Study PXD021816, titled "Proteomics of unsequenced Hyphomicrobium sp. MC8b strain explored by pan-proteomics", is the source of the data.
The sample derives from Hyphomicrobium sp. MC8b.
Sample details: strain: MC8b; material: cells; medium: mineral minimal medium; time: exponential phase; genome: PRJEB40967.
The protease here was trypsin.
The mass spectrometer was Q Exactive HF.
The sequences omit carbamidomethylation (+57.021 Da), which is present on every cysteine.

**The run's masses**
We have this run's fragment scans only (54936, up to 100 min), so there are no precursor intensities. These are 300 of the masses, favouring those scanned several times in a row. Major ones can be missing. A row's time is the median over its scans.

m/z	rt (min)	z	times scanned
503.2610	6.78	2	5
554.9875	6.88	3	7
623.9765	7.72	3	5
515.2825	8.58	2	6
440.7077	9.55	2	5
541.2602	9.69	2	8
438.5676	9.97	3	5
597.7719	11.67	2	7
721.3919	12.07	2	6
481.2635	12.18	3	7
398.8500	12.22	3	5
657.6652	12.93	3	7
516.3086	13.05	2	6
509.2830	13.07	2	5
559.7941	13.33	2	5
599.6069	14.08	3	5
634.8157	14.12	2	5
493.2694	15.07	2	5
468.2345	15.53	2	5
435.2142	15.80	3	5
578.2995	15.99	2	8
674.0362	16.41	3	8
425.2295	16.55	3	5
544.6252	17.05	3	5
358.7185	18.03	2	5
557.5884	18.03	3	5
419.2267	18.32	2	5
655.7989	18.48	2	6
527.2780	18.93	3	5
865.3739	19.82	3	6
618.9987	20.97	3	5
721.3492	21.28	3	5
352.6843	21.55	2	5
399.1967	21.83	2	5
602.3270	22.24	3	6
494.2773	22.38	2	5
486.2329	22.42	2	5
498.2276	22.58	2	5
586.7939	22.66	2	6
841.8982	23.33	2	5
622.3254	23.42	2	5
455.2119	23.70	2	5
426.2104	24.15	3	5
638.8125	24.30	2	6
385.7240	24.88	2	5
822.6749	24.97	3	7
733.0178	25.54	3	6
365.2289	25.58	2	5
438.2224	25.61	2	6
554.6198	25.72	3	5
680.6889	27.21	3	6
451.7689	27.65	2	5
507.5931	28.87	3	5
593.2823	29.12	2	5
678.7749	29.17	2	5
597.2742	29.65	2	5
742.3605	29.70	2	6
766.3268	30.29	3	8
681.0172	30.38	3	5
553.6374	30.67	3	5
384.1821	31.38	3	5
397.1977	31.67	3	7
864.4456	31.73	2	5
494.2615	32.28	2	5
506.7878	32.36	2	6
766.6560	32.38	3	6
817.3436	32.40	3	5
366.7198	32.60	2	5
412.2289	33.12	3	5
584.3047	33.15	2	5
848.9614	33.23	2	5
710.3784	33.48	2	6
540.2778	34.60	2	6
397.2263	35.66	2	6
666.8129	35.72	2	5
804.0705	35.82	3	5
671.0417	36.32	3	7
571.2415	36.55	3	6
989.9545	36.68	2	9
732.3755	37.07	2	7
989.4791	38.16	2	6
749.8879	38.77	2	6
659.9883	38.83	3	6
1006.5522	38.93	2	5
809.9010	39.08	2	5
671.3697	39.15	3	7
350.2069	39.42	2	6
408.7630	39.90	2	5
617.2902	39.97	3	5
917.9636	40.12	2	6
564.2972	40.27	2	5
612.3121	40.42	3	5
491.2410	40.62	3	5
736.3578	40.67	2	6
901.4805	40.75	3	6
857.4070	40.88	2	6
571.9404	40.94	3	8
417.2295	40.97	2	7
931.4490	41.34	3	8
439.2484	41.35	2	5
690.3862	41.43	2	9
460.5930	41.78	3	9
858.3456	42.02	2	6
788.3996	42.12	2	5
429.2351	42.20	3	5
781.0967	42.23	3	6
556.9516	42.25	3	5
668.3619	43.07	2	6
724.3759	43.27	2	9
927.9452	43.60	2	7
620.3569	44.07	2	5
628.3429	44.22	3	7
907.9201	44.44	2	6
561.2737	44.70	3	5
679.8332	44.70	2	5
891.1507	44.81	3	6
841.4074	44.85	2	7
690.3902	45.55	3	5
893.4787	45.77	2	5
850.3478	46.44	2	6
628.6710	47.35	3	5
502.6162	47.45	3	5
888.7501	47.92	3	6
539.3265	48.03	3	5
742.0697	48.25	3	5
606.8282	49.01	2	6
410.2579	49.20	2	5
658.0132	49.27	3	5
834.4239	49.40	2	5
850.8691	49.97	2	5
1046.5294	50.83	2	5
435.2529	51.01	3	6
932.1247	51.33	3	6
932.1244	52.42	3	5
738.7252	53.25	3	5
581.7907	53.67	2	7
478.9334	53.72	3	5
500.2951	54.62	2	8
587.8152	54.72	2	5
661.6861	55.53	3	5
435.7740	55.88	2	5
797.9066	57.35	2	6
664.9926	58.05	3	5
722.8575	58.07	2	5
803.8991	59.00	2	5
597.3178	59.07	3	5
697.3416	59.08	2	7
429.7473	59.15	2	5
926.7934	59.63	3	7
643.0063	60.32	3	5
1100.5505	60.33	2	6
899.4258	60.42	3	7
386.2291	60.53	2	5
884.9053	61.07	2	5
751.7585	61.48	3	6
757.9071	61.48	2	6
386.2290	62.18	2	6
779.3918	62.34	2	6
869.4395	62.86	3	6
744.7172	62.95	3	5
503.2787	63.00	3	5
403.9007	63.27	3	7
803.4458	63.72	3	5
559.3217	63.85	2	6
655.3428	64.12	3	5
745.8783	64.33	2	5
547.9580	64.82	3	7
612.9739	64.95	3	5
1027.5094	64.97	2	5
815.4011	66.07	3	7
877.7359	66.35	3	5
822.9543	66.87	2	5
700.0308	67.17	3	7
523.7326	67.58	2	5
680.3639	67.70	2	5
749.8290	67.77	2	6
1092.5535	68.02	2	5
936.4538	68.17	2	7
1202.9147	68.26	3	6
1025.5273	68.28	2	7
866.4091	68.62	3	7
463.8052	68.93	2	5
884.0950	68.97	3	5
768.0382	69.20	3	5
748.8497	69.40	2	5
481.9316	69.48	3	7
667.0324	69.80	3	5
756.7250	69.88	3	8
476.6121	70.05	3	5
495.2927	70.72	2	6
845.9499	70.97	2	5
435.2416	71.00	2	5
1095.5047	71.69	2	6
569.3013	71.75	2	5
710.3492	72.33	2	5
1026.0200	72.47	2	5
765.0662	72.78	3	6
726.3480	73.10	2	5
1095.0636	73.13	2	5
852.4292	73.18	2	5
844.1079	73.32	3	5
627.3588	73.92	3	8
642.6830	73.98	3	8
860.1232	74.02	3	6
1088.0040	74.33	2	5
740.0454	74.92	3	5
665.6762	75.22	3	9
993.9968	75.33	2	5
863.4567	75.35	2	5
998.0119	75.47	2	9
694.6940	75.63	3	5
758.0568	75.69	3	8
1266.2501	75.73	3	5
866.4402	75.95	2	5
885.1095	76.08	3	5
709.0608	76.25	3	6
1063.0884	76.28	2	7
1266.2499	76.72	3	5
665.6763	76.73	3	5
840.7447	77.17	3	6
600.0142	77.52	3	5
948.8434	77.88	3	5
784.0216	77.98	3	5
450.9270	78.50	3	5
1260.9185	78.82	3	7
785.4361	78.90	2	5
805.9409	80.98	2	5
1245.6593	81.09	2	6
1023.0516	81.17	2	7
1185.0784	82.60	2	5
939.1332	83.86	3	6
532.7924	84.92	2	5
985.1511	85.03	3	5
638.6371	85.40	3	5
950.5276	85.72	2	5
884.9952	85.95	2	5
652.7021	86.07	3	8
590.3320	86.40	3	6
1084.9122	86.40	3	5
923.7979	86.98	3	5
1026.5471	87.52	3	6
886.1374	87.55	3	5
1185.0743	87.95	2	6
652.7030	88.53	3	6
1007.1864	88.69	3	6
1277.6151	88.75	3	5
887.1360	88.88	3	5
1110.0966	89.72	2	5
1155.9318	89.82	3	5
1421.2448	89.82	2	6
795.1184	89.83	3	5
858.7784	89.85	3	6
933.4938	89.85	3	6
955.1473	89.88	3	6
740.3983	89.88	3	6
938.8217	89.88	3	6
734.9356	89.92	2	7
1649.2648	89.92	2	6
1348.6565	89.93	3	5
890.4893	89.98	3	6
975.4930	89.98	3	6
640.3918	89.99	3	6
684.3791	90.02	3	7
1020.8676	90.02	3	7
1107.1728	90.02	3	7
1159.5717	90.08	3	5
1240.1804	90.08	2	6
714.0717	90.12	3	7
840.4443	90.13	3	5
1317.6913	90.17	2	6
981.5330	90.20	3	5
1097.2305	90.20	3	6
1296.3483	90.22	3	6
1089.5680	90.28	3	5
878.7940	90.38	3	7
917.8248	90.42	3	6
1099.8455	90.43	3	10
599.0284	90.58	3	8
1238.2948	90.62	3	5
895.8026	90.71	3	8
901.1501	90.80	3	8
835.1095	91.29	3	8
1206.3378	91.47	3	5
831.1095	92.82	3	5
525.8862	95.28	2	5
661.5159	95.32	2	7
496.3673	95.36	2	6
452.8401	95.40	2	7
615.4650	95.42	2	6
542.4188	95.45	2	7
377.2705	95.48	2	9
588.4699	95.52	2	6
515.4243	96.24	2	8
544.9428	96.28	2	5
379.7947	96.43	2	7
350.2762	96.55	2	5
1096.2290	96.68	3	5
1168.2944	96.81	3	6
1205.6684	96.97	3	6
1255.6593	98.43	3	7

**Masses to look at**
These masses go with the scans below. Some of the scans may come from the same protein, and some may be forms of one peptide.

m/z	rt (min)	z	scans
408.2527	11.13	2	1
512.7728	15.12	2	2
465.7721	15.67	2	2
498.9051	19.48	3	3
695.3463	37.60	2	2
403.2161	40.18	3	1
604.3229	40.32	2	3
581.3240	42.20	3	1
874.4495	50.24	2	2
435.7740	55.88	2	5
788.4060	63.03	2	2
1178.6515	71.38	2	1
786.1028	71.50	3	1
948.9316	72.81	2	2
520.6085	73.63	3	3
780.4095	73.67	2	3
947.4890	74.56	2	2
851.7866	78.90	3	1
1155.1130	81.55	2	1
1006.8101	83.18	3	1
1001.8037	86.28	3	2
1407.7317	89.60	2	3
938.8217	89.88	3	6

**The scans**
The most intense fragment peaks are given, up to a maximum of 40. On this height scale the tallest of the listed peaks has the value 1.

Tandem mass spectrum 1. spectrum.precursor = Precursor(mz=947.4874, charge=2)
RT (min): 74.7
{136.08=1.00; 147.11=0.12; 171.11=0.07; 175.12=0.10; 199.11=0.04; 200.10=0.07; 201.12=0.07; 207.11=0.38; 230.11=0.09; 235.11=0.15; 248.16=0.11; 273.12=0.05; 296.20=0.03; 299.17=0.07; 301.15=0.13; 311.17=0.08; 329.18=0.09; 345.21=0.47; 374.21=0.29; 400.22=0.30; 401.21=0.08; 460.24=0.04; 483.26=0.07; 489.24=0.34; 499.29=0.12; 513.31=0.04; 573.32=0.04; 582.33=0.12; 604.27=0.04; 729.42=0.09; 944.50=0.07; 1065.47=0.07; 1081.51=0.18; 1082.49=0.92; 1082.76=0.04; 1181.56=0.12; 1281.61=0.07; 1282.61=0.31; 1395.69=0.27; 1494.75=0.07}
Assignments: 175.12 -> y1 | 374.21 -> y3 | 489.24 -> y4 | 604.27 -> y5 | 1082.49 -> y9 | 1181.56 -> y10 | 1282.61 -> y11 | 1395.69 -> y12 | 1494.75 -> y13 | 201.12 -> b2 | 329.18 -> b3 | 400.22 -> b4 | 499.29 -> b5 | 1065.47 -> y9-NH3 | 311.17 -> b3-H2O | 171.11 -> int(AV) | 200.10 -> int(QA) | 207.11 -> int(AY-CO) | 230.11 -> int(TQ) | 235.11 -> int(AY) | 299.17 -> int(QAV) | 301.15 -> int(TQA) | 136.08 -> Imm-Y
Shortlist:
#1 VTQAVITVPAYFN[+0.9840]DAQR (prob. 99%)
Source protein: Chaperone protein DnaK (dnaK, A0A1I7NT71, Hyphomicrobium facile)

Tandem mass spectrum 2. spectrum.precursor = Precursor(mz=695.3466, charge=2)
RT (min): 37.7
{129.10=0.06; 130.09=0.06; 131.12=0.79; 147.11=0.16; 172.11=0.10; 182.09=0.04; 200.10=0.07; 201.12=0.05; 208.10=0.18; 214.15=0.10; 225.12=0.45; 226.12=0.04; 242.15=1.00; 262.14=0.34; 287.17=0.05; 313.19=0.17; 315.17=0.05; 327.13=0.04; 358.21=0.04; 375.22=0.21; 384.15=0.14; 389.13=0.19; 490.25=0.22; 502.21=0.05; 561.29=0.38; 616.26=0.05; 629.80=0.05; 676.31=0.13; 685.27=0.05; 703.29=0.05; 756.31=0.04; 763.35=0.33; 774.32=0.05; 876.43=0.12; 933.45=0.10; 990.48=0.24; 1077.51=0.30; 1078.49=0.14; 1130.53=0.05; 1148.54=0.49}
Assignments: 147.11 -> y1 | 262.14 -> y2 | 375.22 -> y3 | 490.25 -> y4 | 561.29 -> y5 | 676.31 -> y6 | 763.35 -> y7 | 876.43 -> y8 | 933.45 -> y9 | 990.48 -> y10 | 1077.51 -> y11 | 1148.54 -> y12 | 242.15 -> b2 | 313.19 -> b3 | 129.10 -> y1-H2O | 130.09 -> y1-NH3 | 1130.53 -> y12-H2O | 629.80 -> y13-H2O++ | 225.12 -> b2-NH3 | 214.15 -> a2 | 172.11 -> int(QA-CO) | 200.10 -> int(QA) | 201.12 -> int(LS) | 315.17 -> int(SGGL) | 389.13 -> int(SDAD)
Shortlist:
#1 IQASGGLSDADIDK (prob. 99%)
Source protein: Chaperone protein DnaK (dnaK, A0A1I7NT71, Hyphomicrobium facile)

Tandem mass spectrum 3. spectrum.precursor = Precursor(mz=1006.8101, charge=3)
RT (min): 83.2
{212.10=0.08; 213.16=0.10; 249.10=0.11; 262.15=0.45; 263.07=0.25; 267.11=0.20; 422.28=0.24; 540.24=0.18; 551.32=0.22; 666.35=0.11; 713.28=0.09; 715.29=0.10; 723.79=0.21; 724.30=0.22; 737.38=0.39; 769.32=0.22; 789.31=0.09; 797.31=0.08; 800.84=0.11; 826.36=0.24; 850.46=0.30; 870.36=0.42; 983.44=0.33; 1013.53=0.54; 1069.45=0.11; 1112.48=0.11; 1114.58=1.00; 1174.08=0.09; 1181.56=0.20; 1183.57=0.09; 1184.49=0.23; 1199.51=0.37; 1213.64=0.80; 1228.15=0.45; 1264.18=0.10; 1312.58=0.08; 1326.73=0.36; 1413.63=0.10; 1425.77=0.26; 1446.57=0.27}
Assignments: 422.28 -> y3 | 551.32 -> y4 | 666.35 -> y5 | 737.38 -> y6 | 850.46 -> y7 | 1013.53 -> y8 | 1425.77 -> y12 | 713.28 -> b7 | 826.36 -> b8 | 1069.45 -> b11 | 1184.49 -> b12 | 1446.57 -> b14 | 723.79 -> b14++ | 797.31 -> b15++ | 715.29 -> b14-NH3++
Shortlist:
#1 STNGDTHLGGEDFDM[+15.9949]LLVSYLADEFKK (prob. 85%)
Source protein: Chaperone protein DnaK (dnaK, A0A1I7NT71, Hyphomicrobium facile)

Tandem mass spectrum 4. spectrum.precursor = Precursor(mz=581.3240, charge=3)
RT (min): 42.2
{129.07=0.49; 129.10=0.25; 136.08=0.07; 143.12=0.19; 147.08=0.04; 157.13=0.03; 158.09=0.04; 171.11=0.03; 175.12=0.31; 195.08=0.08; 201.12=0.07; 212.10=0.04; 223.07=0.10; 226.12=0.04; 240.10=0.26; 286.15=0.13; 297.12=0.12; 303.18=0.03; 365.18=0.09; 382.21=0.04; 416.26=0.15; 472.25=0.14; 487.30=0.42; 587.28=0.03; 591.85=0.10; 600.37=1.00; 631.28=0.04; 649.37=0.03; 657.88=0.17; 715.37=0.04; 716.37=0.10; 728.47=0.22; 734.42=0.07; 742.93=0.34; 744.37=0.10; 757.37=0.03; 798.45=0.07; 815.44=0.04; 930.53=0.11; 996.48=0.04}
Assignments: 175.12 -> y1 | 303.18 -> y2 | 416.26 -> y3 | 487.30 -> y4 | 728.47 -> y6 | 930.53 -> y8 | 600.37 -> y10++ | 657.88 -> y11++ | 742.93 -> y13++ | 158.09 -> y1-NH3 | 591.85 -> y10-NH3++ | 649.37 -> y11-NH3++ | 734.42 -> y13-NH3++ | 798.45 -> y14-NH3++ | 240.10 -> b2-H2O | 297.12 -> b3-H2O | 996.48 -> b9-H2O | 143.12 -> int(GI-CO) | 171.11 -> int(GI) | 472.25 -> int(DLRS)
Shortlist:
#1 EQGIDLRSDKLALQR (prob. 99%)
Source protein: Chaperone protein DnaK (dnaK, A0A1I7NT71, Hyphomicrobium facile)

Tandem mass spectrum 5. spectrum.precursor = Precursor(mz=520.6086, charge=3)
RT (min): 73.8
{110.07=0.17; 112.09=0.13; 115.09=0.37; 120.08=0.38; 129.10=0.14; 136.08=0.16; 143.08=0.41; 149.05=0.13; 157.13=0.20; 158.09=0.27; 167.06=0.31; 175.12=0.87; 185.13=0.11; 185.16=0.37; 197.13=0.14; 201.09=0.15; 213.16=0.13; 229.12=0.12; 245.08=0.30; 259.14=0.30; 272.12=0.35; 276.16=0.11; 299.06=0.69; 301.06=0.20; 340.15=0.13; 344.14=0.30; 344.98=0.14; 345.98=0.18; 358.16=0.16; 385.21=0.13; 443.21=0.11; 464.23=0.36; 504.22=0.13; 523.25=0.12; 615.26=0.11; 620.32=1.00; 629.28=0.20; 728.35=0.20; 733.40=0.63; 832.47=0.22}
Assignments: 175.12 -> y1 | 276.16 -> y2 | 464.23 -> y4 | 620.32 -> y6 | 733.40 -> y7 | 832.47 -> y8 | 143.08 -> b2 | 272.12 -> b3 | 385.21 -> b4 | 629.28 -> b6 | 728.35 -> b7 | 158.09 -> y1-NH3 | 259.14 -> y2-NH3 | 504.22 -> y5-NH3 | 115.09 -> a2 | 185.16 -> int(VL-CO) | 201.09 -> int(AE) | 213.16 -> int(VL) | 229.12 -> int(ID) | 245.08 -> int(DE) | 340.15 -> int(EID-H2O) | 344.14 -> int(DEV) | 358.16 -> int(EID) | 443.21 -> int(DEVV) | 112.09 -> Imm-R-NH3
Shortlist:
#1 AAEIDEVVLVGGMTR (prob. 99%)
Source protein: Chaperone protein DnaK (dnaK, A0A1I7NT71, Hyphomicrobium facile)

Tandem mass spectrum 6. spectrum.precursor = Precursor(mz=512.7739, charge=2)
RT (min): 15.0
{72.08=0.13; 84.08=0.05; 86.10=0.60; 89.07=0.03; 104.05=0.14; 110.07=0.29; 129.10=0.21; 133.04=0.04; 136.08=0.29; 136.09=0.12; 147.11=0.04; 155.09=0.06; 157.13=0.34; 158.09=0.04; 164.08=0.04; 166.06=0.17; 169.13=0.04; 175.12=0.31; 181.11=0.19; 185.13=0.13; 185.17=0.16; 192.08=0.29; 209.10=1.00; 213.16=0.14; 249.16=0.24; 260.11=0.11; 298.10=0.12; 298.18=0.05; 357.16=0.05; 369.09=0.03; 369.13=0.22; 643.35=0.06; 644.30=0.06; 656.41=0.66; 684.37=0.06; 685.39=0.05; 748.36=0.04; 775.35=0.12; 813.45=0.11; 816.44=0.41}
Assignments: -
Shortlist: unassigned

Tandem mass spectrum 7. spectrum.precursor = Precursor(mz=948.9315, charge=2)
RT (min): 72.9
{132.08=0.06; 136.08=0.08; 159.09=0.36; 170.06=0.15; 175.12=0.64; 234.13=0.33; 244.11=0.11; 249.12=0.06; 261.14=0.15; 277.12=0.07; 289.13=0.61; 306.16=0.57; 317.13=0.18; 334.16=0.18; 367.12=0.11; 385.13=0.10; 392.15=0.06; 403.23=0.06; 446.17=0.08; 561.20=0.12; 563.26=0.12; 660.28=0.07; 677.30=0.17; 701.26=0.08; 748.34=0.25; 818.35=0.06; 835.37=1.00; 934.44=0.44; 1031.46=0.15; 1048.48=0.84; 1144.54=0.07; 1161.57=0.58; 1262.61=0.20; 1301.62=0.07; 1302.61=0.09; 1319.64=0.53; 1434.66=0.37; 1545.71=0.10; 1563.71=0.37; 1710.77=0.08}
Assignments: 175.12 -> y1 | 403.23 -> y3 | 563.26 -> y4 | 677.30 -> y5 | 748.34 -> y6 | 835.37 -> y7 | 934.44 -> y8 | 1048.48 -> y9 | 1161.57 -> y10 | 1262.61 -> y11 | 1319.64 -> y12 | 1434.66 -> y13 | 1563.71 -> y14 | 1710.77 -> y15 | 334.16 -> b2 | 660.28 -> y5-NH3 | 818.35 -> y7-NH3 | 1031.46 -> y9-NH3 | 1144.54 -> y10-NH3 | 1301.62 -> y12-H2O | 1302.61 -> y12-NH3 | 1545.71 -> y14-H2O | 306.16 -> a2 | 249.12 -> int(FE-CO) | 277.12 -> int(FE) | 392.15 -> int(FED) | 159.09 -> Imm-W
Shortlist:
#1 WFEDGTLNVSANCIDR (prob. 99%)

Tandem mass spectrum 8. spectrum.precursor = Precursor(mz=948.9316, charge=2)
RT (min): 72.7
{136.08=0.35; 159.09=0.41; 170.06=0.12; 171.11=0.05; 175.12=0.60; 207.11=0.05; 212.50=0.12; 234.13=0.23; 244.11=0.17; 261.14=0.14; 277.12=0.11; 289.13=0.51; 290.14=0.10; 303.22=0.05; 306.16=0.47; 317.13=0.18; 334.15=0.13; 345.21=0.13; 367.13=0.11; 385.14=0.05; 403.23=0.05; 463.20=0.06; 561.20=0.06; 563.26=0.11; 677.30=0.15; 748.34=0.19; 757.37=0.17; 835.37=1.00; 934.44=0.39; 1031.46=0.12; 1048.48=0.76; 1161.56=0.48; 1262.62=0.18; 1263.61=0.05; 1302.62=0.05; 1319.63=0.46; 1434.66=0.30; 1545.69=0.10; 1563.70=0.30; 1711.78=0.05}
The same precursor as scan 7 and at about the same time. Recurring here: scan 7's y7, y8, y9, y10, y11, y12, y13 and y14.
Assignments: 175.12 -> y1 | 290.14 -> y2 | 403.23 -> y3 | 563.26 -> y4 | 677.30 -> y5 | 748.34 -> y6 | 835.37 -> y7 | 934.44 -> y8 | 1048.48 -> y9 | 1161.56 -> y10 | 1262.62 -> y11 | 1319.63 -> y12 | 1434.66 -> y13 | 1563.70 -> y14 | 334.15 -> b2 | 463.20 -> b3 | 1031.46 -> y9-NH3 | 1302.62 -> y12-NH3 | 1545.69 -> y14-H2O | 306.16 -> a2 | 277.12 -> int(FE) | 159.09 -> Imm-W
Shortlist:
#1 WFEDGTLNVSANCIDR (prob. 99%)

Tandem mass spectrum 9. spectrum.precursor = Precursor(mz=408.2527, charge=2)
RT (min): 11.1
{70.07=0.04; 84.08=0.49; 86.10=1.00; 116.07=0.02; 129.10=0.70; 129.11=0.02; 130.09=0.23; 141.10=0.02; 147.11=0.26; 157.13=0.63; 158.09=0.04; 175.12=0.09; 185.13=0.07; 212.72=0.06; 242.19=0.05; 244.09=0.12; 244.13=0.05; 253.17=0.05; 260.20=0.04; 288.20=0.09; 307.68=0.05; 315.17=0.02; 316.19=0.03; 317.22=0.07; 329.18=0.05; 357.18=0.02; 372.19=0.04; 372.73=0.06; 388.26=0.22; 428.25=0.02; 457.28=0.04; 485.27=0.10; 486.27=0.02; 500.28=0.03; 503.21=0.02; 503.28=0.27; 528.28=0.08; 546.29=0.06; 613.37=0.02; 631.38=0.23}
Assignments: 147.11 -> y1 | 260.20 -> y2 | 317.22 -> y3 | 388.26 -> y4 | 503.28 -> y5 | 631.38 -> y6 | 316.19 -> y6++ | 372.73 -> y7++ | 185.13 -> b2 | 428.25 -> b4 | 129.10 -> y1-H2O | 130.09 -> y1-NH3 | 242.19 -> y2-H2O | 485.27 -> y5-H2O | 613.37 -> y6-H2O | 307.68 -> y6-NH3++ | 157.13 -> a2 | 244.09 -> int(DAG) | 244.13 -> int(KD) | 315.17 -> int(KDA) | 357.18 -> int(DAGL) | 372.19 -> int(KDAG) | 84.08 -> Imm-K-NH3 | 86.10 -> Imm-L/I
Shortlist:
#1 ALKDAGLK (prob. 99%)
Source protein: Chaperone protein DnaK (dnaK, A0A1I7NT71, Hyphomicrobium facile)

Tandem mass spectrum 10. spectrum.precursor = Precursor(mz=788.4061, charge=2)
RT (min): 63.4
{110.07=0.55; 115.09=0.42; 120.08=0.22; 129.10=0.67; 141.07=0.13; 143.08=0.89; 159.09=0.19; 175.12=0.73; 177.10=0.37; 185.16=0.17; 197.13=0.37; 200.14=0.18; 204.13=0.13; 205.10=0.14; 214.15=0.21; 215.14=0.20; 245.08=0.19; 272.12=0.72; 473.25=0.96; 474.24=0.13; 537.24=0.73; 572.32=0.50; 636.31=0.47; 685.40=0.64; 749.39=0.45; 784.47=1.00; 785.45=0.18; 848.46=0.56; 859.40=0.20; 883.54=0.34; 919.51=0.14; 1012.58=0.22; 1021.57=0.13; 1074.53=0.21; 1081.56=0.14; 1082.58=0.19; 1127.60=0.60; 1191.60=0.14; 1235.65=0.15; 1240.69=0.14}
Compared with scan 5, the neutral mass is about 15.99 Da heavier. Shared peaks include that scan's b2, b3 and y1. Shifted by that mass: scan 5's y6 to 636.31, y7 to 749.39, y8 to 848.46.
Assignments: 175.12 -> y1 | 537.24 -> y5 | 636.31 -> y6 | 749.39 -> y7 | 848.46 -> y8 | 1191.60 -> y11 | 143.08 -> b2 | 272.12 -> b3 | 473.25 -> y5-CH4SO | 685.40 -> y7-CH4SO | 784.47 -> y8-CH4SO | 883.54 -> y9-CH4SO | 1127.60 -> y11-CH4SO | 1240.69 -> y12-CH4SO | 1021.57 -> b10-H2O | 115.09 -> a2
Shortlist:
#1 AAEIDEVVLVGGM[+15.9949]TR (prob. 99%)
Source protein: Chaperone protein DnaK (dnaK, A0A1I7NT71, Hyphomicrobium facile)

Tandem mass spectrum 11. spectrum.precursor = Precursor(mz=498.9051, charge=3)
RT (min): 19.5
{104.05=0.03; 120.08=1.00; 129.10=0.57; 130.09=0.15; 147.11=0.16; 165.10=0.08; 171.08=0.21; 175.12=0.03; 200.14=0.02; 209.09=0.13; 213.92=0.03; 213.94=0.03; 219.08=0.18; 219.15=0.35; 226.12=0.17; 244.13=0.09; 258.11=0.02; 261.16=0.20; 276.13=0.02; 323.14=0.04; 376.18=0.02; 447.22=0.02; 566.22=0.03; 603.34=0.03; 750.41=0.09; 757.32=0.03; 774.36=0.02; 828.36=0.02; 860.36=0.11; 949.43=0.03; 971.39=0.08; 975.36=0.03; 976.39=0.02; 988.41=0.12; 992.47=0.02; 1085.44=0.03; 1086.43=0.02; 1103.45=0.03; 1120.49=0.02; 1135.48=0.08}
Assignments: 147.11 -> y1 | 261.16 -> y2 | 376.18 -> y3 | 447.22 -> y4 | 1120.49 -> y10 | 129.10 -> y1-H2O | 130.09 -> y1-NH3 | 244.13 -> y2-NH3 | 219.15 -> a2 | 258.11 -> int(AAD) | 276.13 -> int(FQ) | 104.05 -> Imm-M | 120.08 -> Imm-F
Shortlist:
#1 VFQGEREMAADNK (prob. 90%)
Source protein: Chaperone protein DnaK (dnaK, A0A1I7NT71, Hyphomicrobium facile)

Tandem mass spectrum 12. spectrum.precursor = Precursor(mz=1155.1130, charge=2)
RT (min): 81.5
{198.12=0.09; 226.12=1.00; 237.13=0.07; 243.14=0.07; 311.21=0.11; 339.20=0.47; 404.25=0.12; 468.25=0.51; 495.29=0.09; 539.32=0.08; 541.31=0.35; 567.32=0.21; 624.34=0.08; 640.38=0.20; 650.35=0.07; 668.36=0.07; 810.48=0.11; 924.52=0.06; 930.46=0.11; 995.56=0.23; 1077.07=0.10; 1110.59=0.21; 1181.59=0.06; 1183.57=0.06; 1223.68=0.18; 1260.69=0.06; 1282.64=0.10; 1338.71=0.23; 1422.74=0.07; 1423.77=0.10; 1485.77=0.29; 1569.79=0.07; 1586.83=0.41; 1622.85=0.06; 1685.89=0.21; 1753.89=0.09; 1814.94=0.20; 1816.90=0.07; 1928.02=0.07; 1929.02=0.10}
Assignments: 404.25 -> y4 | 541.31 -> y5 | 640.38 -> y6 | 810.48 -> y8 | 924.52 -> y9 | 995.56 -> y10 | 1110.59 -> y11 | 1223.68 -> y12 | 1338.71 -> y13 | 1485.77 -> y14 | 1586.83 -> y15 | 1685.89 -> y16 | 1814.94 -> y17 | 1928.02 -> y18 | 1077.07 -> y20++ | 495.29 -> b5 | 624.34 -> b6 | 1569.79 -> y15-NH3 | 198.12 -> int(PQ-CO) | 226.12 -> int(PQ) | 237.13 -> int(VH) | 339.20 -> int(PQI) | 468.25 -> int(PQIE) | 567.32 -> int(PQIEV) | 668.36 -> int(PQIEVT) | 1929.02 -> y18 M+1
Shortlist:
#1 GVPQIEVTFDIDANGIVHVSAK (prob. 99%)
Source protein: Chaperone protein DnaK (dnaK, A0A1I7NT71, Hyphomicrobium facile)

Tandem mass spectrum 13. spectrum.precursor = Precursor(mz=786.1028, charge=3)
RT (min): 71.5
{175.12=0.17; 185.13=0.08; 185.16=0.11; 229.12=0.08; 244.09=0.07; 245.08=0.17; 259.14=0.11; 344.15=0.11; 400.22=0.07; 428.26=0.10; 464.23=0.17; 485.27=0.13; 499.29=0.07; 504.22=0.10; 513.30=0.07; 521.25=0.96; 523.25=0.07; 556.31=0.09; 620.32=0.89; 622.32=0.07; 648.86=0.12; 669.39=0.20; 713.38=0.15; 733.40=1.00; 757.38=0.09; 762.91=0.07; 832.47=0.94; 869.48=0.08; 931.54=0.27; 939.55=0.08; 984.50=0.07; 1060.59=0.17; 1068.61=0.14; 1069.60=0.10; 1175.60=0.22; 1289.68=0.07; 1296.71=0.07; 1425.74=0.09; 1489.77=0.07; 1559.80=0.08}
Against scan 5, this peptide measures about 796.48 Da heavier. Recurring here: that scan's y1, y4, y6, y7 and y8. Shifted by that mass: scan 5's b3 to 1068.61 (b11 here), b6 to 1425.74 (b14 here).
Assignments: 175.12 -> y1 | 464.23 -> y4 | 521.25 -> y5 | 620.32 -> y6 | 733.40 -> y7 | 832.47 -> y8 | 931.54 -> y9 | 1060.59 -> y10 | 1175.60 -> y11 | 1559.80 -> y15 | 185.13 -> b2 | 499.29 -> b5 | 556.31 -> b6 | 669.39 -> b7 | 1068.61 -> b11 | 1296.71 -> b13 | 648.86 -> b13++ | 1425.74 -> b14 | 713.38 -> b14++ | 762.91 -> b15++ | 259.14 -> y2-NH3 | 504.22 -> y5-NH3 | 229.12 -> int(ID) | 244.09 -> int(DAG) | 245.08 -> int(DE) | 344.15 -> int(DEV) | 400.22 -> int(KAAE)
Shortlist:
#1 ALKDAGLKAAEIDEVVLVGGMTR (prob. 99%)
Source protein: Chaperone protein DnaK (dnaK, A0A1I7NT71, Hyphomicrobium facile)

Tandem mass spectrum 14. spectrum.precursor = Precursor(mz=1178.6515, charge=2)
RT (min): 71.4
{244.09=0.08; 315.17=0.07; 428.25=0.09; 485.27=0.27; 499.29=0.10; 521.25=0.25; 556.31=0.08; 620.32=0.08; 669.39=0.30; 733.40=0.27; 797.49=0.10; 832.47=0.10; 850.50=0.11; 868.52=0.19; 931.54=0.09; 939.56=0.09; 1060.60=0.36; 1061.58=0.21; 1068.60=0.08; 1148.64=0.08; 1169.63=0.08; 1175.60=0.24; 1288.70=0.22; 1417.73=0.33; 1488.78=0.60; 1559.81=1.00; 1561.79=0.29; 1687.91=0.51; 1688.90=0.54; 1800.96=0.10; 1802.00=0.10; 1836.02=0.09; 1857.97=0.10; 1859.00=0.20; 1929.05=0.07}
Same neutral mass as scan 13, in a different charge state and at about the same time. The peaks in common include scan 13's y5, y6, y7, y8, y9, y10, y11 and y15.
Assignments: 521.25 -> y5 | 620.32 -> y6 | 733.40 -> y7 | 832.47 -> y8 | 931.54 -> y9 | 1060.60 -> y10 | 1175.60 -> y11 | 1288.70 -> y12 | 1417.73 -> y13 | 1488.78 -> y14 | 1559.81 -> y15 | 1687.91 -> y16 | 1800.96 -> y17 | 1929.05 -> y19 | 428.25 -> b4 | 499.29 -> b5 | 556.31 -> b6 | 669.39 -> b7 | 797.49 -> b8 | 868.52 -> b9 | 939.56 -> b10 | 1068.60 -> b11 | 1836.02 -> b18 | 850.50 -> b9-H2O | 1169.63 -> prec-H2O++ | 244.09 -> int(DAG) | 315.17 -> int(KDA)
Shortlist:
#1 ALKDAGLKAAEIDEVVLVGGMTR (prob. 99%)
Source protein: Chaperone protein DnaK (dnaK, A0A1I7NT71, Hyphomicrobium facile)

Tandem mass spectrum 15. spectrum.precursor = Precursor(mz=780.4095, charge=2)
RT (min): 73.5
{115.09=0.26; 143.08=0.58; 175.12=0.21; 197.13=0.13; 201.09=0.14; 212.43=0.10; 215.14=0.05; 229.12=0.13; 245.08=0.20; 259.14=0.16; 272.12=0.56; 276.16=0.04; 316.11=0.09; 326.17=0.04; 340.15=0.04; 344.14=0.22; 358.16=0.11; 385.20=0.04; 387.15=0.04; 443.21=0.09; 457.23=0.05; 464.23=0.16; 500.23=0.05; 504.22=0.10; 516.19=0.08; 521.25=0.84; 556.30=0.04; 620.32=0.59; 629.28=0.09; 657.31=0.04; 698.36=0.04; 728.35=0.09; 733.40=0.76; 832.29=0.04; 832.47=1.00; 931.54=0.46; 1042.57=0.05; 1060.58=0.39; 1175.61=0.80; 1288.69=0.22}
The same neutral mass as scan 5, at another charge and at about the same time. Recurring here: scan 5's b6, b7, y1, y2, y4, y6, y7 and y8.
Assignments: 175.12 -> y1 | 276.16 -> y2 | 464.23 -> y4 | 521.25 -> y5 | 620.32 -> y6 | 733.40 -> y7 | 832.47 -> y8 | 931.54 -> y9 | 1060.58 -> y10 | 1175.61 -> y11 | 1288.69 -> y12 | 143.08 -> b2 | 272.12 -> b3 | 385.20 -> b4 | 500.23 -> b5 | 629.28 -> b6 | 728.35 -> b7 | 259.14 -> y2-NH3 | 504.22 -> y5-NH3 | 1042.57 -> y10-H2O | 115.09 -> a2 | 201.09 -> int(AE) | 229.12 -> int(ID) | 245.08 -> int(DE) | 340.15 -> int(EID-H2O) | 344.14 -> int(DEV) | 358.16 -> int(EID) | 443.21 -> int(DEVV) | 457.23 -> int(IDEV)
Shortlist:
#1 AAEIDEVVLVGGMTR (prob. 99%)
Source protein: Chaperone protein DnaK (dnaK, A0A1I7NT71, Hyphomicrobium facile)

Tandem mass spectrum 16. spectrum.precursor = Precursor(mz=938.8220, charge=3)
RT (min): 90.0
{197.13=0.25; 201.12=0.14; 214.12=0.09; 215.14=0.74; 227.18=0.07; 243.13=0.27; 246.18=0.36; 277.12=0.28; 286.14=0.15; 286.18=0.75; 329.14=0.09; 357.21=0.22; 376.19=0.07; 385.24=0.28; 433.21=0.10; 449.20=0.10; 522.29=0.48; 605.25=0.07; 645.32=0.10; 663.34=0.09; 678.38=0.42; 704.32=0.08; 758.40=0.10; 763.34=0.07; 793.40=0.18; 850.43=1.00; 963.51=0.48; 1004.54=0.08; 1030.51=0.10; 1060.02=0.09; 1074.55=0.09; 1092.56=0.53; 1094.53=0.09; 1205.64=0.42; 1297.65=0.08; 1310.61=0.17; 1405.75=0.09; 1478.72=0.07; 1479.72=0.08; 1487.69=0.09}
Assignments: 246.18 -> y2 | 522.29 -> y4 | 678.38 -> y6 | 793.40 -> y7 | 850.43 -> y8 | 963.51 -> y9 | 1092.56 -> y10 | 1205.64 -> y11 | 1405.75 -> y13 | 215.14 -> b2 | 286.18 -> b3 | 385.24 -> b4 | 663.34 -> b6 | 1310.61 -> b13 | 357.21 -> y3-H2O | 1074.55 -> y10-H2O | 197.13 -> b2-H2O | 645.32 -> b6-H2O | 758.40 -> b7-H2O | 1030.51 -> b11-H2O | 1478.72 -> b15-H2O | 201.12 -> int(SI) | 227.18 -> int(IL) | 243.13 -> int(LE) | 277.12 -> int(FE) | 286.14 -> int(DLG) | 329.14 -> int(GDGV) | 376.19 -> int(VFE) | 433.21 -> int(GVFE) | 449.20 -> int(AVYD) | 1479.72 -> b15-H2O M+1
Shortlist:
#1 TIAVYDLGGGTFDVSILEIGDGVFEVK (prob. 99%)
Source protein: Chaperone protein DnaK (dnaK, A0A1I7NT71, Hyphomicrobium facile)

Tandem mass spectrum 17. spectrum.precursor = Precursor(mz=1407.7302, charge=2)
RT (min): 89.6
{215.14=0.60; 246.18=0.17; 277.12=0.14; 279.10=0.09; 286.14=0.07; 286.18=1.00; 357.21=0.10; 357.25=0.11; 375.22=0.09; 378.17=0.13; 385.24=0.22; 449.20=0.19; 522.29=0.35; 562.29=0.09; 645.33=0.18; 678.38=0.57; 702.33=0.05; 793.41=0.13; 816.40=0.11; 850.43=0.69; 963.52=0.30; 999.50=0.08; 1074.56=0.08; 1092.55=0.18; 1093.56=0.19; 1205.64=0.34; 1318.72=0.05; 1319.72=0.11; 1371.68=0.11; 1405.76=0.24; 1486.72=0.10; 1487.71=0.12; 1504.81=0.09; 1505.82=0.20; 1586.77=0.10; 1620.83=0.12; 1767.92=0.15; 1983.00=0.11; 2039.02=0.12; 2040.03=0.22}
The same neutral mass as scan 16, at another charge and at about the same time. Recurring here: scan 16's y4, y6, y7, y8, y9, y10, y11 and y13.
Assignments: 246.18 -> y2 | 375.22 -> y3 | 522.29 -> y4 | 678.38 -> y6 | 793.41 -> y7 | 850.43 -> y8 | 963.52 -> y9 | 1092.55 -> y10 | 1205.64 -> y11 | 1318.72 -> y12 | 1405.76 -> y13 | 1504.81 -> y14 | 2039.02 -> y20 | 215.14 -> b2 | 286.18 -> b3 | 385.24 -> b4 | 357.21 -> y3-H2O | 1074.56 -> y10-H2O | 645.33 -> b6-H2O | 357.25 -> a4 | 277.12 -> int(FE) | 279.10 -> int(YD) | 286.14 -> int(DLG) | 378.17 -> int(VYD) | 449.20 -> int(AVYD) | 1093.56 -> y10 M+1 | 2040.03 -> y20 M+1
Shortlist:
#1 TIAVYDLGGGTFDVSILEIGDGVFEVK (prob. 99%)
Source protein: Chaperone protein DnaK (dnaK, A0A1I7NT71, Hyphomicrobium facile)

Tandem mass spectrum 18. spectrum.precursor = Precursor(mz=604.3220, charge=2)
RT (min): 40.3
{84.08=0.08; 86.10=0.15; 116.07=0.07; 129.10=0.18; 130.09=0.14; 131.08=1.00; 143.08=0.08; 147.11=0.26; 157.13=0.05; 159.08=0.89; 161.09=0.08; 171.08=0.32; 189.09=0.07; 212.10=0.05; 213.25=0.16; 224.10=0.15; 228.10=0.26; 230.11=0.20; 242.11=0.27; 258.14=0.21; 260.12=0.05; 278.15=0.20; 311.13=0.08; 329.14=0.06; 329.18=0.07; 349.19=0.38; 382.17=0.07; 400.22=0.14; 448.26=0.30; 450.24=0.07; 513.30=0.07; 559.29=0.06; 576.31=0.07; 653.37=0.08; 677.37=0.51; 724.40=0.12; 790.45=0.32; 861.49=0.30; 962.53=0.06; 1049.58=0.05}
Assignments: 147.11 -> y1 | 278.15 -> y2 | 349.19 -> y3 | 448.26 -> y4 | 576.31 -> y5 | 677.37 -> y6 | 790.45 -> y7 | 861.49 -> y8 | 962.53 -> y9 | 159.08 -> b2 | 129.10 -> y1-H2O | 130.09 -> y1-NH3 | 559.29 -> y5-NH3 | 228.10 -> b3-H2O | 329.14 -> b4-H2O | 131.08 -> a2 | 161.09 -> int(ST-CO) | 171.08 -> int(ST-H2O) | 189.09 -> int(ST) | 212.10 -> int(TQ-H2O) | 230.11 -> int(TQ) | 329.18 -> int(TQV) | 400.22 -> int(TQVA) | 84.08 -> Imm-K-NH3 | 86.10 -> Imm-L/I
Shortlist:
#1 SASTALTQVAMK (prob. 99%)
Source protein: Chaperone protein DnaK (dnaK, A0A1I7NT71, Hyphomicrobium facile)

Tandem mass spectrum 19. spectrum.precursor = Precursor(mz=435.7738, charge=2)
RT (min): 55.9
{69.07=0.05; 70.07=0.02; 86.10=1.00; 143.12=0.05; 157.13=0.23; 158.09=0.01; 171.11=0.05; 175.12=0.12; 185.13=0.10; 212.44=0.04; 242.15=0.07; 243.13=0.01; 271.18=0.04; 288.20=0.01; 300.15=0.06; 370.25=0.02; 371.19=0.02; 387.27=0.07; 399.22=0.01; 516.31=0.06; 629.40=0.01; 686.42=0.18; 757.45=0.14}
Assignments: 175.12 -> y1 | 288.20 -> y2 | 387.27 -> y3 | 516.31 -> y4 | 629.40 -> y5 | 686.42 -> y6 | 757.45 -> y7 | 185.13 -> b2 | 242.15 -> b3 | 158.09 -> y1-NH3 | 271.18 -> y2-NH3 | 370.25 -> y3-NH3 | 157.13 -> a2 | 143.12 -> int(GL-CO) | 171.11 -> int(GL) | 243.13 -> int(LE) | 300.15 -> int(GLE) | 399.22 -> int(GLEV) | 86.10 -> Imm-L/I
Shortlist:
#1 IAGLEVLR (prob. 99%)
Source protein: Chaperone protein DnaK (dnaK, A0A1I7NT71, Hyphomicrobium facile)

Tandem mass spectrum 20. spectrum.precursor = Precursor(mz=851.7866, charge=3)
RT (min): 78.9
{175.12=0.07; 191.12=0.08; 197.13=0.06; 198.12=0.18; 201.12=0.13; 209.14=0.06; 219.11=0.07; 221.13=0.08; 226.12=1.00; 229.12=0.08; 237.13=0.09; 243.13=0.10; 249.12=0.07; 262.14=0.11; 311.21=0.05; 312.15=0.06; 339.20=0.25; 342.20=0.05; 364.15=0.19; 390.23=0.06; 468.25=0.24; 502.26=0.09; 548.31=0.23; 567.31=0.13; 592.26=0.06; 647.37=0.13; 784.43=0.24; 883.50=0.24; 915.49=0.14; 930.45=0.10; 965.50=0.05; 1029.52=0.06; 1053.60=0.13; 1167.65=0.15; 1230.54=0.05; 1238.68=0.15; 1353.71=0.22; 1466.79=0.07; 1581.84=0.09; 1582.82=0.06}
Assignments: 262.14 -> y2 | 390.23 -> y3 | 548.31 -> y5 | 647.37 -> y6 | 784.43 -> y7 | 883.50 -> y8 | 1053.60 -> y10 | 1167.65 -> y11 | 1238.68 -> y12 | 1353.71 -> y13 | 1466.79 -> y14 | 1029.52 -> y19++ | 339.20 -> int(PQI) | 342.20 -> int(IEV) | 364.15 -> int(TFD) | 468.25 -> int(PQIE) | 567.31 -> int(PQIEV)
Shortlist:
#1 GVPQIEVTFDIDANGIVHVSAKDK picked at isotope +1 (prob. 99%)
Source protein: Chaperone protein DnaK (dnaK, A0A1I7NT71, Hyphomicrobium facile)

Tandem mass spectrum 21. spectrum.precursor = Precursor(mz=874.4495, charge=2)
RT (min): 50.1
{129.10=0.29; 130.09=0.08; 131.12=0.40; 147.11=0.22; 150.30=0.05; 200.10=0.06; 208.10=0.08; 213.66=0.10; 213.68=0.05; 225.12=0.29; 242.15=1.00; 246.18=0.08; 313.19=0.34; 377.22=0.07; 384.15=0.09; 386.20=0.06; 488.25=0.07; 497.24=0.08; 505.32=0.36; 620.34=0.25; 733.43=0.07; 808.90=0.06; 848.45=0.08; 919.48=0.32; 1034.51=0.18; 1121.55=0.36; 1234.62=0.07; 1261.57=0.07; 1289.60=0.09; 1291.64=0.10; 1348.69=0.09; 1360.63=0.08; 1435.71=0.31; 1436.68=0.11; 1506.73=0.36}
Against scan 2, this peptide measures about 358.21 Da heavier. The peaks in common include scan 2's b2, b3 and y1. Moved by the same mass: scan 2's y2 to 620.34 (y5 here), y3 to 733.43 (y6 here), y4 to 848.45 (y7 here), y5 to 919.48 (y8 here), y6 to 1034.51 (y9 here).
Assignments: 147.11 -> y1 | 246.18 -> y2 | 377.22 -> y3 | 505.32 -> y4 | 620.34 -> y5 | 733.43 -> y6 | 848.45 -> y7 | 919.48 -> y8 | 1034.51 -> y9 | 1121.55 -> y10 | 1234.62 -> y11 | 1291.64 -> y12 | 1348.69 -> y13 | 1435.71 -> y14 | 1506.73 -> y15 | 242.15 -> b2 | 313.19 -> b3 | 129.10 -> y1-H2O | 130.09 -> y1-NH3 | 808.90 -> y16-H2O++ | 225.12 -> b2-NH3 | 497.24 -> b6-NH3 | 200.10 -> int(QA)
Shortlist:
#1 IQASGGLSDADIDKMVK (prob. 99%)
Source protein: Chaperone protein DnaK (dnaK, A0A1I7NT71, Hyphomicrobium facile)

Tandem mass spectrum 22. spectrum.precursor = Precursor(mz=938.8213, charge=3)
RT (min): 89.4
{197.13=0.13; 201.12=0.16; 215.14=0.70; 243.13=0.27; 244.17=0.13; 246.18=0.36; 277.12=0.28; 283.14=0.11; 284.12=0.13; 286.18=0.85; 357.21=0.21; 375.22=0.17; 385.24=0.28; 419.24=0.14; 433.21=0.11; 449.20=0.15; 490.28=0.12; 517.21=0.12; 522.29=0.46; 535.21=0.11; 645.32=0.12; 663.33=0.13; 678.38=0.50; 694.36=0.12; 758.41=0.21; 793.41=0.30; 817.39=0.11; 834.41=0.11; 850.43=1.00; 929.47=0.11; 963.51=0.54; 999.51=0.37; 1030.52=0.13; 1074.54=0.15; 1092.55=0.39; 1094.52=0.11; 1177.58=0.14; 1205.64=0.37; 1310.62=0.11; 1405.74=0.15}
The same precursor as scan 16. Recurring here: scan 16's y2, y4, y6, y7, y8, y9, y10 and y11.
Assignments: 246.18 -> y2 | 375.22 -> y3 | 522.29 -> y4 | 678.38 -> y6 | 793.41 -> y7 | 850.43 -> y8 | 963.51 -> y9 | 1092.55 -> y10 | 1205.64 -> y11 | 215.14 -> b2 | 286.18 -> b3 | 385.24 -> b4 | 663.33 -> b6 | 1310.62 -> b13 | 1074.54 -> y10-H2O | 197.13 -> b2-H2O | 645.32 -> b6-H2O | 758.41 -> b7-H2O | 929.47 -> b10-H2O | 1030.52 -> b11-H2O | 201.12 -> int(SI) | 243.13 -> int(LE) | 277.12 -> int(FE) | 433.21 -> int(GVFE) | 449.20 -> int(AVYD)
Shortlist:
#1 TIAVYDLGGGTFDVSILEIGDGVFEVK (prob. 99%)
Source protein: Chaperone protein DnaK (dnaK, A0A1I7NT71, Hyphomicrobium facile)

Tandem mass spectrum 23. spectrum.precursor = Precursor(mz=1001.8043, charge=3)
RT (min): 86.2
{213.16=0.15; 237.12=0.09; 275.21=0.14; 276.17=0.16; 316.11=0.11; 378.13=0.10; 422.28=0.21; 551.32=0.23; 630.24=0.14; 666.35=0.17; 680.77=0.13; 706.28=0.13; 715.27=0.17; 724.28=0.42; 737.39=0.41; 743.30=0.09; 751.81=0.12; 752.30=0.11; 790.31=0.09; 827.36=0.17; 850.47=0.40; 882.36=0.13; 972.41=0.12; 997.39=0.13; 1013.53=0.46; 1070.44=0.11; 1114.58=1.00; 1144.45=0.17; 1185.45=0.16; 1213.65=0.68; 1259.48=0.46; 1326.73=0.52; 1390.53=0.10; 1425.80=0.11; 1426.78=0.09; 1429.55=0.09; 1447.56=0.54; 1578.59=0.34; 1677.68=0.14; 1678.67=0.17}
Against scan 3, the neutral mass is about 15.02 Da lighter. The peaks in common include that scan's y3, y4, y5, y6, y7, y8 and y12.
Assignments: 275.21 -> y2 | 422.28 -> y3 | 551.32 -> y4 | 666.35 -> y5 | 737.39 -> y6 | 850.47 -> y7 | 1013.53 -> y8 | 1425.80 -> y12 | 827.36 -> b8 | 1070.44 -> b11 | 1185.45 -> b12 | 1447.56 -> b14 | 724.28 -> b14++ | 1578.59 -> b15 | 1429.55 -> b14-H2O | 715.27 -> b14-H2O++ | 213.16 -> int(LV) | 276.17 -> int(FK) | 316.11 -> int(ADE) | 378.13 -> int(DFD)
Shortlist:
#1 STN[+0.9840]GDTHLGGEDFDMLLVSYLADEFKK (prob. 75%)
Source protein: Chaperone protein DnaK (dnaK, A0A1I7NT71, Hyphomicrobium facile), if the peptide is right

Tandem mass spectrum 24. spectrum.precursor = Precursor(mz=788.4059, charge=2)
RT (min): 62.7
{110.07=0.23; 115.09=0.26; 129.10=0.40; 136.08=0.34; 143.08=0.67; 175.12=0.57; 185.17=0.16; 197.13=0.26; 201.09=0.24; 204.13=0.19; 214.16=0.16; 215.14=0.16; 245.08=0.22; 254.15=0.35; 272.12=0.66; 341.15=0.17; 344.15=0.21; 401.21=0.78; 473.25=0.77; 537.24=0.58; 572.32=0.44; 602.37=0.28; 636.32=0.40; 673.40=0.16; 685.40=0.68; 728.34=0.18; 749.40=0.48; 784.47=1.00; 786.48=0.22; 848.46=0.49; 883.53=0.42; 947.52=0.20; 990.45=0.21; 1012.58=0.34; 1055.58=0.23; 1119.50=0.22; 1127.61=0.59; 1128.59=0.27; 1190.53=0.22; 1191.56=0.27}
Same precursor as scan 10. Shared peaks include that scan's b2, b3, y1, y5, y6, y7 and y8.
Assignments: 175.12 -> y1 | 537.24 -> y5 | 636.32 -> y6 | 749.40 -> y7 | 848.46 -> y8 | 947.52 -> y9 | 143.08 -> b2 | 272.12 -> b3 | 728.34 -> b7 | 473.25 -> y5-CH4SO | 572.32 -> y6-CH4SO | 685.40 -> y7-CH4SO | 784.47 -> y8-CH4SO | 883.53 -> y9-CH4SO | 1012.58 -> y10-CH4SO | 1127.61 -> y11-CH4SO | 115.09 -> a2 | 344.15 -> int(DEV)
Shortlist:
#1 AAEIDEVVLVGGM[+15.9949]TR (prob. 99%)
Source protein: Chaperone protein DnaK (dnaK, A0A1I7NT71, Hyphomicrobium facile)

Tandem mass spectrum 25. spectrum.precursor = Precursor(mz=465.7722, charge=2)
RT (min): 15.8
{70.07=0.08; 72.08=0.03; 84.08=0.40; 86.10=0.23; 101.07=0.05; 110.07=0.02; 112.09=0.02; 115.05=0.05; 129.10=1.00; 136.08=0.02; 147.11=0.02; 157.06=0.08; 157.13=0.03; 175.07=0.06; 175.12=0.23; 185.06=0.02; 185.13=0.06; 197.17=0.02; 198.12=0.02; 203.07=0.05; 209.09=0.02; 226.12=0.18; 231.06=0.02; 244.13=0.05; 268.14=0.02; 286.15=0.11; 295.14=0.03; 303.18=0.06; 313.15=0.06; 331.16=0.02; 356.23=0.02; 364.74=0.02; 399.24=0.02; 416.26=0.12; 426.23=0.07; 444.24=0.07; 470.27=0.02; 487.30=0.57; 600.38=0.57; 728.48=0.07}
Compared with scan 4, this peptide measures about 811.42 Da lighter. The peaks in common include scan 4's y1, y2, y3, y4 and y6.
Assignments: 175.12 -> y1 | 303.18 -> y2 | 416.26 -> y3 | 487.30 -> y4 | 600.38 -> y5 | 728.48 -> y6 | 364.74 -> y6++ | 203.07 -> b2 | 331.16 -> b3 | 444.24 -> b4 | 286.15 -> y2-NH3 | 399.24 -> y3-NH3 | 470.27 -> y4-NH3 | 356.23 -> y6-NH3++ | 185.06 -> b2-H2O | 313.15 -> b3-H2O | 426.23 -> b4-H2O | 175.07 -> a2 | 157.13 -> int(LA-CO) | 185.13 -> int(LA) | 244.13 -> int(DK) | 84.08 -> Imm-K-NH3 | 86.10 -> Imm-L/I | 101.07 -> Imm-Q | 112.09 -> Imm-R-NH3
Shortlist:
#1 SDKLALQR (prob. 99%)
Source protein: Chaperone protein DnaK (dnaK, A0A1I7NT71, Hyphomicrobium facile)

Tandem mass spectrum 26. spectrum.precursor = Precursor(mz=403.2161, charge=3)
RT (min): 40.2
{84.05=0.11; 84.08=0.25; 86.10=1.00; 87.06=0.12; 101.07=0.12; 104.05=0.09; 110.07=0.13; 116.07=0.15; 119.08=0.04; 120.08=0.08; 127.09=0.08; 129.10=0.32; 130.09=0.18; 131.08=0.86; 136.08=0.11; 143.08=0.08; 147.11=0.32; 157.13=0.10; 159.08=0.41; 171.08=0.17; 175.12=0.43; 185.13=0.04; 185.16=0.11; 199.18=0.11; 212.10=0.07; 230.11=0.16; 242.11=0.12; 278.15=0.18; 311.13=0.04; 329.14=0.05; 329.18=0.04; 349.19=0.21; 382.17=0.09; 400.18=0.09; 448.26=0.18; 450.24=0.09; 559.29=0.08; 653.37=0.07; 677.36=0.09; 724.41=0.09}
Same neutral mass as scan 18, at another charge and at about the same time. Shared peaks include scan 18's b2, y1, y2, y3, y4 and y6.
Assignments: 147.11 -> y1 | 278.15 -> y2 | 349.19 -> y3 | 448.26 -> y4 | 677.36 -> y6 | 159.08 -> b2 | 129.10 -> y1-H2O | 130.09 -> y1-NH3 | 559.29 -> y5-NH3 | 329.14 -> b4-H2O | 400.18 -> b5-H2O | 131.08 -> a2 | 157.13 -> int(AL-CO) | 185.13 -> int(AL) | 212.10 -> int(TQ-H2O) | 230.11 -> int(TQ) | 329.18 -> int(TQV) | 84.05 -> Imm-Q-NH3 | 84.08 -> Imm-K-NH3 | 86.10 -> Imm-L/I | 101.07 -> Imm-Q | 104.05 -> Imm-M
Shortlist:
#1 SASTALTQVAMK (prob. 99%)
Source protein: Chaperone protein DnaK (dnaK, A0A1I7NT71, Hyphomicrobium facile)

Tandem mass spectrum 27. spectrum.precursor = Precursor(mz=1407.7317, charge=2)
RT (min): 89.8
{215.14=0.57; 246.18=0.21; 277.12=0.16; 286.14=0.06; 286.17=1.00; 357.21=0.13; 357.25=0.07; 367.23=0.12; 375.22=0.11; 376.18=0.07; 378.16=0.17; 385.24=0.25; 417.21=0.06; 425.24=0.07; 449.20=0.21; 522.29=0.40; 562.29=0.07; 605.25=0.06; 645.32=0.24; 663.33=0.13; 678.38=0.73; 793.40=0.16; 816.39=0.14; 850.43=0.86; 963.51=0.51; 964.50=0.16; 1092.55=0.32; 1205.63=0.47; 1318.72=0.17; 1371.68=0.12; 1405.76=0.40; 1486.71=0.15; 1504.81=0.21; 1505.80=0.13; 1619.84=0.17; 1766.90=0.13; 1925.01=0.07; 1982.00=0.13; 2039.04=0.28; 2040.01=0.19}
The same precursor as scan 17 and at about the same time. Shared peaks include scan 17's y8, y9, y10, y11, y12, y13, y14 and y20.
Assignments: 246.18 -> y2 | 375.22 -> y3 | 522.29 -> y4 | 678.38 -> y6 | 793.40 -> y7 | 850.43 -> y8 | 963.51 -> y9 | 1092.55 -> y10 | 1205.63 -> y11 | 1318.72 -> y12 | 1405.76 -> y13 | 1504.81 -> y14 | 1619.84 -> y15 | 1766.90 -> y16 | 1925.01 -> y18 | 1982.00 -> y19 | 2039.04 -> y20 | 215.14 -> b2 | 286.17 -> b3 | 385.24 -> b4 | 663.33 -> b6 | 357.21 -> y3-H2O | 367.23 -> b4-H2O | 645.32 -> b6-H2O | 277.12 -> int(FE) | 286.14 -> int(DLG) | 376.18 -> int(VFE) | 378.16 -> int(VYD) | 449.20 -> int(AVYD)
Shortlist:
#1 TIAVYDLGGGTFDVSILEIGDGVFEVK (prob. 99%)
Source protein: Chaperone protein DnaK (dnaK, A0A1I7NT71, Hyphomicrobium facile)

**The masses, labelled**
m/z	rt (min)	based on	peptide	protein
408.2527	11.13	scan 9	ALKDAGLK	dnaK
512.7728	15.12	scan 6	unlabelled	-
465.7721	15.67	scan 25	SDKLALQR	dnaK
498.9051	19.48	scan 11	VFQGEREMAADNK	dnaK
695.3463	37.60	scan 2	IQASGGLSDADIDK	dnaK
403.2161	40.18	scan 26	SASTALTQVAMK	dnaK
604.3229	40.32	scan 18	SASTALTQVAMK	dnaK
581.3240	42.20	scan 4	EQGIDLRSDKLALQR	dnaK
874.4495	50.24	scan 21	IQASGGLSDADIDKMVK	dnaK
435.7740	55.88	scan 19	IAGLEVLR	dnaK
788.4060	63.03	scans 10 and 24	AAEIDEVVLVGGM[+15.9949]TR	dnaK
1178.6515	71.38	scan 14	ALKDAGLKAAEIDEVVLVGGMTR	dnaK
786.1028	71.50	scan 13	ALKDAGLKAAEIDEVVLVGGMTR	dnaK
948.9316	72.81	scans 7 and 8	WFEDGTLNVSANCIDR	-
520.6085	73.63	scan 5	AAEIDEVVLVGGMTR	dnaK
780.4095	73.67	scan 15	AAEIDEVVLVGGMTR	dnaK
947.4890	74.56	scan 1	VTQAVITVPAYFN[+0.9840]DAQR	dnaK
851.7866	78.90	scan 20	GVPQIEVTFDIDANGIVHVSAKDK picked at isotope +1	dnaK
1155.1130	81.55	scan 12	GVPQIEVTFDIDANGIVHVSAK	dnaK
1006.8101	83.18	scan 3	STNGDTHLGGEDFDM[+15.9949]LLVSYLADEFKK	dnaK
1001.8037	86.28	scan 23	STN[+0.9840]GDTHLGGEDFDMLLVSYLADEFKK (uncertain)	dnaK, if the peptide is right
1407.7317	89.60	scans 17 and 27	TIAVYDLGGGTFDVSILEIGDGVFEVK	dnaK
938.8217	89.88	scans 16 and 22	TIAVYDLGGGTFDVSILEIGDGVFEVK	dnaK

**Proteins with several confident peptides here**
- Scans 1, 2, 3, 4, 5, 9, 10, 11, 12, 13, 14, 15, 16, 17, 18, 19, 20, 21, 22, 24, 25, 26 and 27: 15 peptides of Chaperone protein DnaK (dnaK, A0A1I7NT71, Hyphomicrobium facile). These scans cover residues 135-151, 160-167, 189-257, 319-341, 436-448, 464-487, 497-513 and 583-594 of its 642 residues. Scan 23 may belong here too.